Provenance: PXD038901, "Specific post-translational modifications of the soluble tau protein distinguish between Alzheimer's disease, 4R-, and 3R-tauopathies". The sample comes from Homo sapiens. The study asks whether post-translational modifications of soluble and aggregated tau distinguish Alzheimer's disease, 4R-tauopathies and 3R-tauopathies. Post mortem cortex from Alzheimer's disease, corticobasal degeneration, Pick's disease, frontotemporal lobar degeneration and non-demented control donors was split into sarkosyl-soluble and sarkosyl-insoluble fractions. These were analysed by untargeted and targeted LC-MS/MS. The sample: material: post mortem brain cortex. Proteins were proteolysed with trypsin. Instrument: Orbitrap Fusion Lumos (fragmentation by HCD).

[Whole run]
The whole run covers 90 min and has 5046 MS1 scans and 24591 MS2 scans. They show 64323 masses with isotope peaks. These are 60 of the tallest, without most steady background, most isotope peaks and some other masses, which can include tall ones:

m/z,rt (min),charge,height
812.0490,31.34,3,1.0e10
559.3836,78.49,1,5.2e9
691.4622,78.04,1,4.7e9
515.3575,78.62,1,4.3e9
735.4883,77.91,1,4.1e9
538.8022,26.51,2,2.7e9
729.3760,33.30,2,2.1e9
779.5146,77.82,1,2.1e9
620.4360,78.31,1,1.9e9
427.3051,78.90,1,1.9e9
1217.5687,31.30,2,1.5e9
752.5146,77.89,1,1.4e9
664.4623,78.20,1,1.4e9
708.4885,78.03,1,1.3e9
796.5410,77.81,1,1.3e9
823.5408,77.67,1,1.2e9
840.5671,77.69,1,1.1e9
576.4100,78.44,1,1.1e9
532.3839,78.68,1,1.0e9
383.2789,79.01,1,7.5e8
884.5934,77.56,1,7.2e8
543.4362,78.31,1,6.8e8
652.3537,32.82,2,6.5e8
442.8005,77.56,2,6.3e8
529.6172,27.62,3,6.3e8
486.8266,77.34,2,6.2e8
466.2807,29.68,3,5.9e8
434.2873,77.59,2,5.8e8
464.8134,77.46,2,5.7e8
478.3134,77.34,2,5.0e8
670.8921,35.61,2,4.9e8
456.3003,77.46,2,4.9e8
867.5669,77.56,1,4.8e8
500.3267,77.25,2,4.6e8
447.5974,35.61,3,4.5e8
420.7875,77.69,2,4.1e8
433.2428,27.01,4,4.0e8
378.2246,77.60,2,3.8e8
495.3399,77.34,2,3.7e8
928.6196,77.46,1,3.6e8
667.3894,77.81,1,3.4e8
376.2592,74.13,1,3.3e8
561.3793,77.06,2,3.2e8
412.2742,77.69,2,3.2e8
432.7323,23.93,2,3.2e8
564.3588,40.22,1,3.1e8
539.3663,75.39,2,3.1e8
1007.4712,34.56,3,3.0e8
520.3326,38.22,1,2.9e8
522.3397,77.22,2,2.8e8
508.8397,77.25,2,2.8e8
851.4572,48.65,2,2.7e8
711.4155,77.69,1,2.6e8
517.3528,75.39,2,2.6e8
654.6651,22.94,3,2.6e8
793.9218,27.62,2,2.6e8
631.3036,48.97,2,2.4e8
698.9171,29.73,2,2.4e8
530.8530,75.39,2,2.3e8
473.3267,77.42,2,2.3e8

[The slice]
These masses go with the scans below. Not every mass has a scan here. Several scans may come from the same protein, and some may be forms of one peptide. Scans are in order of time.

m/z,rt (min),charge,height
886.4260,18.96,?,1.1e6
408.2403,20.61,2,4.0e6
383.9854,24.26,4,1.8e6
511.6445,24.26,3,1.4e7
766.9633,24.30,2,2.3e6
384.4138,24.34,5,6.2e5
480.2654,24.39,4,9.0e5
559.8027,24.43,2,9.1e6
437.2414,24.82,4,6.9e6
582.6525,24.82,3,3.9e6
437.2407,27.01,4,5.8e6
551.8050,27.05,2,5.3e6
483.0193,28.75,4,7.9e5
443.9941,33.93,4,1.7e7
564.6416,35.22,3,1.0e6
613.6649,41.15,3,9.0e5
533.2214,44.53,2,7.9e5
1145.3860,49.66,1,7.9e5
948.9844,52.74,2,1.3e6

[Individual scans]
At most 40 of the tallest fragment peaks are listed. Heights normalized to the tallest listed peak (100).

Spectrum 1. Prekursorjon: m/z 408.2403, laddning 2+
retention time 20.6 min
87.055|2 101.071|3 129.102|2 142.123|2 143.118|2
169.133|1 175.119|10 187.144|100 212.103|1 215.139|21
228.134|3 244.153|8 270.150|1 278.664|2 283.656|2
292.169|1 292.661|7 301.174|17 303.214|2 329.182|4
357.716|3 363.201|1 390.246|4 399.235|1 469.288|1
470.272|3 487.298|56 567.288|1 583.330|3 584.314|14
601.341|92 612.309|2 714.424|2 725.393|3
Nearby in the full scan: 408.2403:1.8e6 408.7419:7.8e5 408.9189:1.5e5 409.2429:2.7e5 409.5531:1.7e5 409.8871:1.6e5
Ions assigned: 175.12 (y1), 303.21 (y2), 390.25 (y3), 487.30 (y4), 244.15 (y4²⁺), 601.34 (y5), 301.17 (y5²⁺), 714.42 (y6), 357.72 (y6²⁺), 215.14 (b2), 329.18 (b3), 469.29 (y4-H2O), 470.27 (y4-NH3), 583.33 (y5-H2O), 584.31 (y5-NH3), 292.17 (y5-H2O²⁺), 292.66 (y5-NH3²⁺), 187.14 (a2), 399.24 (prec-H2O²⁺), 212.10 (internal NP), 228.13 (internal IN), 87.06 (imm. N)
Sequences that fit:
1. TINPSKR (confidence 0.99)
From: Calcium/calmodulin-dependent protein kinase type II subunit alpha (CAMK2A, Q9UQM7)

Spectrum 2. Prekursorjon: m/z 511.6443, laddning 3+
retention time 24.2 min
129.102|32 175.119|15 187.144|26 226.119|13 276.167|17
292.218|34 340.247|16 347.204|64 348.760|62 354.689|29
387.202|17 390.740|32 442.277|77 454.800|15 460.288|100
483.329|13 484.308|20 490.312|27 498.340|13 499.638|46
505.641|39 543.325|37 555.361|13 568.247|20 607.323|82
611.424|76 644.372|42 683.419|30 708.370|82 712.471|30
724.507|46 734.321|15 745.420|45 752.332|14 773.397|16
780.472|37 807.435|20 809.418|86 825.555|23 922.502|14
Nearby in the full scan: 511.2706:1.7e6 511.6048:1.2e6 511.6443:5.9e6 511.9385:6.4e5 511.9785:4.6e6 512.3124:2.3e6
Ions assigned: 175.12 (y1), 276.17 (y2), 347.20 (y3), 460.29 (y4), 607.32 (y5), 708.37 (y6), 354.69 (y6²⁺), 809.42 (y7), 922.50 (y8), 498.34 (b5), 611.42 (b6), 724.51 (b7), 825.56 (b8), 442.28 (y4-H2O), 543.33 (y5-CH4SO), 644.37 (y6-CH4SO), 745.42 (y7-CH4SO), 454.80 (b9-H2O²⁺), 490.31 (prec-CH4SO³⁺), 505.64 (prec-H2O³⁺)
Sequences that fit:
1. KLKGAILTTM[+15.9949]LATR (confidence 0.99)
From: Calcium/calmodulin-dependent protein kinase type II subunit alpha (CAMK2A, Q9UQM7) (or a close relative)
Probably co-isolated: GSHGQTPSPGALPLGR (3+), giving 555.36 (y5), 568.25 (b6), 683.42 (y7), 752.33 (b8), 780.47 (y8)

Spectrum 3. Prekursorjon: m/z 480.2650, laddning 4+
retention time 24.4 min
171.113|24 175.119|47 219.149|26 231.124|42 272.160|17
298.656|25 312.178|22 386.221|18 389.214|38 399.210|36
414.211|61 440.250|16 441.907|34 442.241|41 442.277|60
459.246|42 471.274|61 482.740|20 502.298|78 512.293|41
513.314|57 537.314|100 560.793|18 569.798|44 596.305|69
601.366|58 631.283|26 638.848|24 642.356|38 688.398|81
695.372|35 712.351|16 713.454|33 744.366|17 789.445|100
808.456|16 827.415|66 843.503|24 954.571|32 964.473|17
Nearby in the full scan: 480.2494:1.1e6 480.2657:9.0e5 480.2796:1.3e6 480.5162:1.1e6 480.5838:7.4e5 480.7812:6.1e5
Ions assigned: 175.12 (y1), 312.18 (y2), 399.21 (y3), 512.29 (y4), 827.42 (y6), 414.21 (y6²⁺), 964.47 (y7), 482.74 (y7²⁺), 638.85 (y10²⁺), 442.28 (b4), 513.31 (b5), 642.36 (b6), 954.57 (b9), 712.35 (y5-H2O), 537.31 (b10-H2O²⁺)
Sequences that fit:
1. RITAAEALKHPW[+31.9898]ISHR (confidence 0.90)
From: Calcium/calmodulin-dependent protein kinase type II subunit alpha (CAMK2A, Q9UQM7)

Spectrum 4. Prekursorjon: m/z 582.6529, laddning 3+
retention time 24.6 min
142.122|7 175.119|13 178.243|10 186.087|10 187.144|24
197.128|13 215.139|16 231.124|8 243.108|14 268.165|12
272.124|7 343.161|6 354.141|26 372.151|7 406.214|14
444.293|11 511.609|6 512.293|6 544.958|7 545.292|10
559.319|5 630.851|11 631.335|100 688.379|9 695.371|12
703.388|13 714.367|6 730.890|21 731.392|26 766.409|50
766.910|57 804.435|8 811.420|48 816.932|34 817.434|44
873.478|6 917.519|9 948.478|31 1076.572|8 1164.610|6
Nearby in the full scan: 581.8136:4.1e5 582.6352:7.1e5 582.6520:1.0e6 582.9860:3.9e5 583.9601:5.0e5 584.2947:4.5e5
Ions assigned: 175.12 (y1), 512.29 (y4), 714.37 (y5), 811.42 (y6), 406.21 (y6²⁺), 948.48 (y7), 1076.57 (y8), 630.85 (y10²⁺), 695.37 (y11²⁺), 730.89 (y12²⁺), 766.41 (y13²⁺), 816.93 (y14²⁺), 544.96 (y14³⁺), 215.14 (b2), 197.13 (b2-H2O), 268.17 (b3-H2O), 917.52 (b9-H2O), 187.14 (a2), 873.48 (prec²⁺), 272.12 (internal AAE), 343.16 (internal AAEA), 545.29 (y14³⁺ M+1), 731.39 (y12²⁺ M+1), 766.91 (y13²⁺ M+1), 817.43 (y14²⁺ M+1)
Sequences that fit:
1. ITAAEALKHPW[+15.9949]ISHR (confidence 0.85)
2. ITAAEALKHP[+15.9949]WISHR (confidence 0.05)
The site of the modification is ambiguous.
From: Calcium/calmodulin-dependent protein kinase type II subunit alpha (CAMK2A, Q9UQM7)

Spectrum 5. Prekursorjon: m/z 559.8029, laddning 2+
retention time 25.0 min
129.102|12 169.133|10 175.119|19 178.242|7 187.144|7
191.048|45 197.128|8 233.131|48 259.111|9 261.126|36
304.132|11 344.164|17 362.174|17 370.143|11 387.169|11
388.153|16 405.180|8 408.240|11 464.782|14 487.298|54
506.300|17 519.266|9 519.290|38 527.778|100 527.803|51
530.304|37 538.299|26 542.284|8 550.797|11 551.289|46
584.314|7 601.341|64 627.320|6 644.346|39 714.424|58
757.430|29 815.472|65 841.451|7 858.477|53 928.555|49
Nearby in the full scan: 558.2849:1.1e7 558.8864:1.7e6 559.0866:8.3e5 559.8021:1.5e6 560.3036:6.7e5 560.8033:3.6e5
Relative to scan 1, the neutral mass is about 303.13 Da heavier. The peaks in common include that scan's y1, y4, y5 and y6.
Ions assigned: 175.12 (y1), 487.30 (y4), 601.34 (y5), 714.42 (y6), 815.47 (y7), 408.24 (y7²⁺), 928.56 (y8), 464.78 (y8²⁺), 191.05 (b1), 304.13 (b2), 405.18 (b3), 584.31 (y5-NH3), 387.17 (b3-H2O), 527.80 (prec-CH4SO²⁺), 550.80 (prec-H2O²⁺), 551.29 (prec-NH3²⁺)
Sequences that fit:
1. [+43.0058]-M[+15.9949]LTINPSKR (confidence 0.90)
From: Calcium/calmodulin-dependent protein kinase type II subunit alpha (CAMK2A, Q9UQM7)

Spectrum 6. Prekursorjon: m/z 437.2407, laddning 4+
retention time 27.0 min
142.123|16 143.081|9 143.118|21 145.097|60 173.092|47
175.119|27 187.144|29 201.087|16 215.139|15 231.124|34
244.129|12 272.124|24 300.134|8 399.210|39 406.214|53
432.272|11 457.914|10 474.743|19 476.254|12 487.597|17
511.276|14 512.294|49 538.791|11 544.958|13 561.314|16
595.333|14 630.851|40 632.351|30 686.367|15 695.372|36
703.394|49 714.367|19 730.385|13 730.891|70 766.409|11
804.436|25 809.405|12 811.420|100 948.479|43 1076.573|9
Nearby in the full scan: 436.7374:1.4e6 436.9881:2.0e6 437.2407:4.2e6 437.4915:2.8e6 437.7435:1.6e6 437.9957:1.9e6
The same neutral mass as scan 4, in a different charge state, but 2 min later. Recurring here: scan 4's y6²⁺, y7, y8, y10²⁺, y11²⁺, y12²⁺, y13²⁺ and y14³⁺.
Ions assigned: 175.12 (y1), 399.21 (y3), 512.29 (y4), 714.37 (y5), 811.42 (y6), 406.21 (y6²⁺), 948.48 (y7), 474.74 (y7²⁺), 1076.57 (y8), 538.79 (y8²⁺), 595.33 (y9²⁺), 630.85 (y10²⁺), 695.37 (y11²⁺), 730.89 (y12²⁺), 487.60 (y12³⁺), 766.41 (y13²⁺), 511.28 (y13³⁺), 544.96 (y14³⁺), 215.14 (b2), 686.37 (y11-H2O²⁺), 187.14 (a2), 143.08 (internal AA), 145.10 (internal TA-CO), 173.09 (internal TA), 201.09 (internal AE), 244.13 (internal TAA), 272.12 (internal AAE), 300.13 (internal PW[+15.9949])
Sequences that fit:
1. ITAAEALKHPW[+15.9949]ISHR (confidence 0.85)
From: Calcium/calmodulin-dependent protein kinase type II subunit alpha (CAMK2A, Q9UQM7)

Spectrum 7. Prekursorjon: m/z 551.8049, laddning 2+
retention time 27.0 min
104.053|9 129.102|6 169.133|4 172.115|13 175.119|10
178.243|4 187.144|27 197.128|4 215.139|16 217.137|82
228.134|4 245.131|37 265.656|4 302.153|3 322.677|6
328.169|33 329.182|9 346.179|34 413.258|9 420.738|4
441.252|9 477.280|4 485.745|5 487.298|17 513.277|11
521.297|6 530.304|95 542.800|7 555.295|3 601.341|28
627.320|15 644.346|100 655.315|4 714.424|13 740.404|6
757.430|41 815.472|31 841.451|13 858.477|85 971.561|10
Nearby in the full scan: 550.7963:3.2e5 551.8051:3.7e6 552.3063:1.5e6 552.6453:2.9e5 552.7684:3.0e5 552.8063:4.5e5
Ions assigned: 175.12 (y1), 530.30 (y4), 265.66 (y4²⁺), 644.35 (y5), 322.68 (y5²⁺), 757.43 (y6), 858.48 (y7), 971.56 (y8), 245.13 (b2), 346.18 (b3), 513.28 (y4-NH3), 627.32 (y5-NH3), 740.40 (y6-NH3), 841.45 (y7-NH3), 420.74 (y7-H2O²⁺), 477.28 (y8-H2O²⁺), 328.17 (b3-H2O), 441.25 (b4-H2O), 555.30 (b5-H2O), 217.14 (a2), 542.80 (prec-H2O²⁺), 187.14 (internal LT-CO), 197.13 (internal LT-H2O), 215.14 (internal LT), 228.13 (internal IN), 329.18 (internal TIN), 104.05 (imm. M)
Sequences that fit:
1. MLTINPSK[+43.0058]R (confidence 0.90)
From: Calcium/calmodulin-dependent protein kinase type II subunit alpha (CAMK2A, Q9UQM7)

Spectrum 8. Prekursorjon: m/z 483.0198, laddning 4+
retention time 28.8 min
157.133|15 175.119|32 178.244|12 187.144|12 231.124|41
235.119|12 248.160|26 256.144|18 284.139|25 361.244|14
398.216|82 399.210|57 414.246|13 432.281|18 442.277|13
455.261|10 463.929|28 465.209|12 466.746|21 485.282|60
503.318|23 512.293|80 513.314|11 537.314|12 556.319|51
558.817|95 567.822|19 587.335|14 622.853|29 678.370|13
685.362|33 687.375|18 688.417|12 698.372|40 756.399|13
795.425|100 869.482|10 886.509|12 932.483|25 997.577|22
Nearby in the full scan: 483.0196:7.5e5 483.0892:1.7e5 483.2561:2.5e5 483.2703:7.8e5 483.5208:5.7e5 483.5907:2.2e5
Relative to scan 3, this peptide measures about 11.02 Da heavier. The peaks in common include that scan's y1, y3 and y4.
Ions assigned: 175.12 (y1), 399.21 (y3), 512.29 (y4), 698.37 (y5), 795.43 (y6), 398.22 (y6²⁺), 932.48 (y7), 466.75 (y7²⁺), 587.34 (y9²⁺), 622.85 (y10²⁺), 687.38 (y11²⁺), 414.25 (b3), 485.28 (b4), 556.32 (b5), 685.36 (b6), 756.40 (b7), 869.48 (b8), 997.58 (b9), 567.82 (b10²⁺), 678.37 (y11-H2O²⁺), 558.82 (b10-H2O²⁺), 235.12 (internal HP), 256.14 (internal PW-CO), 284.14 (internal PW)
Sequences that fit:
1. [+43.0058]-RITAAEALKHPWISHR (confidence 0.75)
From: Calcium/calmodulin-dependent protein kinase type II subunit alpha (CAMK2A, Q9UQM7), if the peptide is right

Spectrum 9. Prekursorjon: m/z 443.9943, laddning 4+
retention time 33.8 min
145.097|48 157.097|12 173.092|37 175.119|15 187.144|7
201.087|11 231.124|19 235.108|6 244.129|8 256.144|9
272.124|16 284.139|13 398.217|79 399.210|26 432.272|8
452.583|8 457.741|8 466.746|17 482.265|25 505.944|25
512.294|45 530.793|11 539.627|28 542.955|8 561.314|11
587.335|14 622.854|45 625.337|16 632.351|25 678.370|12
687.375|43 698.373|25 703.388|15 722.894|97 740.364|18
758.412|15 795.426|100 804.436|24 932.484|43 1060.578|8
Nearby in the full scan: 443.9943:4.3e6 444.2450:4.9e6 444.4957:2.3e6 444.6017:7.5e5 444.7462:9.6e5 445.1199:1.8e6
Compared with scan 6, this peptide measures about 27.01 Da heavier. Recurring here: that scan's y1, y3 and y4.
Ions assigned: 175.12 (y1), 399.21 (y3), 512.29 (y4), 698.37 (y5), 795.43 (y6), 398.22 (y6²⁺), 932.48 (y7), 466.75 (y7²⁺), 1060.58 (y8), 530.79 (y8²⁺), 587.34 (y9²⁺), 622.85 (y10²⁺), 687.38 (y11²⁺), 722.89 (y12²⁺), 482.27 (y12³⁺), 758.41 (y13²⁺), 505.94 (y13³⁺), 539.63 (y14³⁺), 157.10 (b1), 457.74 (y7-H2O²⁺), 678.37 (y11-H2O²⁺), 145.10 (internal TA-CO), 173.09 (internal TA), 201.09 (internal AE), 244.13 (internal TAA), 256.14 (internal PW-CO), 272.12 (internal AAE), 284.14 (internal PW)
Sequences that fit:
1. [+43.0058]-ITAAEALKHPWISHR (confidence 0.80)
From: Calcium/calmodulin-dependent protein kinase type II subunit alpha (CAMK2A, Q9UQM7), if the peptide is right

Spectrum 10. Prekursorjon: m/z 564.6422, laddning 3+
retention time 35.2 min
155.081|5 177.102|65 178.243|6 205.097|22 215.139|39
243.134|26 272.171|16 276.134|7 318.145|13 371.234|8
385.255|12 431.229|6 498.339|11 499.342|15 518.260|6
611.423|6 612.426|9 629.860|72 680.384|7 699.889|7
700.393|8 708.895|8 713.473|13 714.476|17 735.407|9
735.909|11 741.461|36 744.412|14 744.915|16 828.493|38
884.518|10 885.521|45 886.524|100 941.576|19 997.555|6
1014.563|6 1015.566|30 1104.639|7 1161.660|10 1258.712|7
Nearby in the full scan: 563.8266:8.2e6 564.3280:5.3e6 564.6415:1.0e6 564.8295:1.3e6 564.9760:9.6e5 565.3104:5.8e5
Ions assigned: 741.46 (y6), 371.23 (y6²⁺), 828.49 (y7), 941.58 (y8), 1104.64 (y9), 1161.66 (y10), 1258.71 (y11), 629.86 (y11²⁺), 680.38 (y12²⁺), 708.90 (y13²⁺), 744.41 (y14²⁺), 205.10 (b2), 276.13 (b3), 498.34 (y4-NH3), 699.89 (y13-H2O²⁺), 735.41 (y14-H2O²⁺), 177.10 (a2), 155.08 (internal PG), 318.15 (internal PGY), 431.23 (internal PGYL), 518.26 (internal PGYLS), 700.39 (y13-H2O²⁺ M+1), 735.91 (y14-H2O²⁺ M+1), 744.92 (y14²⁺ M+1)
Sequences that fit:
1. GFAGTPGYLSPEVLRK (confidence 0.99)
From: Calcium/calmodulin-dependent protein kinase type II subunit alpha (CAMK2A, Q9UQM7) (or a close relative)

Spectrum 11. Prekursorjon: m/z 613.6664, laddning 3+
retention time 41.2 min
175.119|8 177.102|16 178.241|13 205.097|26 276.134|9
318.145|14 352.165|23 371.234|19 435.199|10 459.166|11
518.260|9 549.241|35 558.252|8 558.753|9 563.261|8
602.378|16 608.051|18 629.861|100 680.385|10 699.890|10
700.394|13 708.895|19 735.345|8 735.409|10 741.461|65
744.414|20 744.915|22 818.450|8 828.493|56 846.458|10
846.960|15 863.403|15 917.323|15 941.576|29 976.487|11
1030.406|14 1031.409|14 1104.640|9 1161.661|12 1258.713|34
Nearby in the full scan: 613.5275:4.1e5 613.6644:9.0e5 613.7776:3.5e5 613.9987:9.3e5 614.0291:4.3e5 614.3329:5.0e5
Against scan 10, the neutral mass is about 147.07 Da heavier. Shared peaks include that scan's y8, y9, y10, y11, y11²⁺, y12²⁺, y13²⁺ and y14²⁺. Shifted by that mass: that scan's b2 to 352.17 (b3 here).
Ions assigned: 741.46 (y6), 371.23 (y6²⁺), 828.49 (y7), 941.58 (y8), 1104.64 (y9), 1161.66 (y10), 1258.71 (y11), 629.86 (y11²⁺), 680.39 (y12²⁺), 708.90 (y13²⁺), 744.41 (y14²⁺), 846.46 (y16²⁺), 205.10 (b2), 352.17 (b3), 735.35 (b8), 699.89 (y13-H2O²⁺), 735.41 (y14-H2O²⁺), 563.26 (b6-H2O), 177.10 (a2), 276.13 (internal GFA), 318.15 (internal PGY), 518.26 (internal PGYLS), 700.39 (y13-H2O²⁺ M+1), 744.92 (y14²⁺ M+1), 846.96 (y16²⁺ M+1)
Sequences that fit:
1. FGFAGTPGYLSPEVLRK (confidence 0.99)
From: Calcium/calmodulin-dependent protein kinase type II subunit alpha (CAMK2A, Q9UQM7) (or a close relative)

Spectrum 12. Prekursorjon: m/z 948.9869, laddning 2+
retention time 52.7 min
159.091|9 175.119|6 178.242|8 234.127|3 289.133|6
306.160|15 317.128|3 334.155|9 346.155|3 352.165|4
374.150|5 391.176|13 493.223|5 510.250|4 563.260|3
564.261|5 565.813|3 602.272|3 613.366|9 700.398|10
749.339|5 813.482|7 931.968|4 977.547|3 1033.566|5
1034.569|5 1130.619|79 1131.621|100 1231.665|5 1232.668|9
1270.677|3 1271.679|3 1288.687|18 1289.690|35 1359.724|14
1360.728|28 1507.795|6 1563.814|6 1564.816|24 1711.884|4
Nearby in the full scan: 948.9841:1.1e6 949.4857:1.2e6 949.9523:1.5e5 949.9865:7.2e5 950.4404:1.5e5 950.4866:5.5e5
Ions assigned: 175.12 (y1), 613.37 (y5), 700.40 (y6), 813.48 (y7), 1033.57 (y9), 1130.62 (y10), 565.81 (y10²⁺), 1231.67 (y11), 1288.69 (y12), 1359.72 (y13), 1563.81 (y15), 334.16 (b2), 391.18 (b3), 1270.68 (y12-H2O), 749.34 (b7-H2O), 306.16 (a2), 352.17 (internal FGF), 159.09 (imm. W), 1034.57 (y9 M+1), 1131.62 (y10 M+1), 1271.68 (y12-H2O M+1)
Sequences that fit:
1. WFGFAGTPGYLSPEVLR (confidence 0.99)
From: Calcium/calmodulin-dependent protein kinase type II subunit alpha (CAMK2A, Q9UQM7) (or a close relative)

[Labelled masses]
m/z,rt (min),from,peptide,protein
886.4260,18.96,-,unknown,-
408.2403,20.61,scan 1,TINPSKR,CAMK2A
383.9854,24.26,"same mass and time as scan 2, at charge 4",KLKGAILTTM[+15.9949]LATR,CAMK2A (or a close relative)
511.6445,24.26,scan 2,KLKGAILTTM[+15.9949]LATR,CAMK2A (or a close relative)
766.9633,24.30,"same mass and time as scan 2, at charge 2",KLKGAILTTM[+15.9949]LATR,CAMK2A (or a close relative)
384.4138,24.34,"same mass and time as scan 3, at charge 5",RITAAEALKHPW[+31.9898]ISHR,CAMK2A
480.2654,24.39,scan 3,RITAAEALKHPW[+31.9898]ISHR,CAMK2A
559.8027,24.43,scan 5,[+43.0058]-M[+15.9949]LTINPSKR,CAMK2A
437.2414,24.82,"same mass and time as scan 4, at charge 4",ITAAEALKHPW[+15.9949]ISHR (site uncertain),CAMK2A
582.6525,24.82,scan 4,ITAAEALKHPW[+15.9949]ISHR (site uncertain),CAMK2A
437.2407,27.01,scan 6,ITAAEALKHPW[+15.9949]ISHR,CAMK2A
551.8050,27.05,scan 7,MLTINPSK[+43.0058]R,CAMK2A
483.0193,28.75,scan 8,[+43.0058]-RITAAEALKHPWISHR (uncertain),"CAMK2A, if the peptide is right"
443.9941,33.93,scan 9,[+43.0058]-ITAAEALKHPWISHR (uncertain),"CAMK2A, if the peptide is right"
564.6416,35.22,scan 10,GFAGTPGYLSPEVLRK,CAMK2A (or a close relative)
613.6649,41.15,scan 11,FGFAGTPGYLSPEVLRK,CAMK2A (or a close relative)
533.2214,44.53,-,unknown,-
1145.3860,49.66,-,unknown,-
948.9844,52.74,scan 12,WFGFAGTPGYLSPEVLR,CAMK2A (or a close relative)

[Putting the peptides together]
- Scans 1, 2, 3, 4, 5, 6, 7, 10, 11 and 12: 8 peptides of Calcium/calmodulin-dependent protein kinase type II subunit alpha (CAMK2A, Q9UQM7). These scans cover residues 170-187, 251-274 and 298-311 of its 478 residues. 4 of the peptides could also come from a close relative. Scans 8 and 9 may belong here too.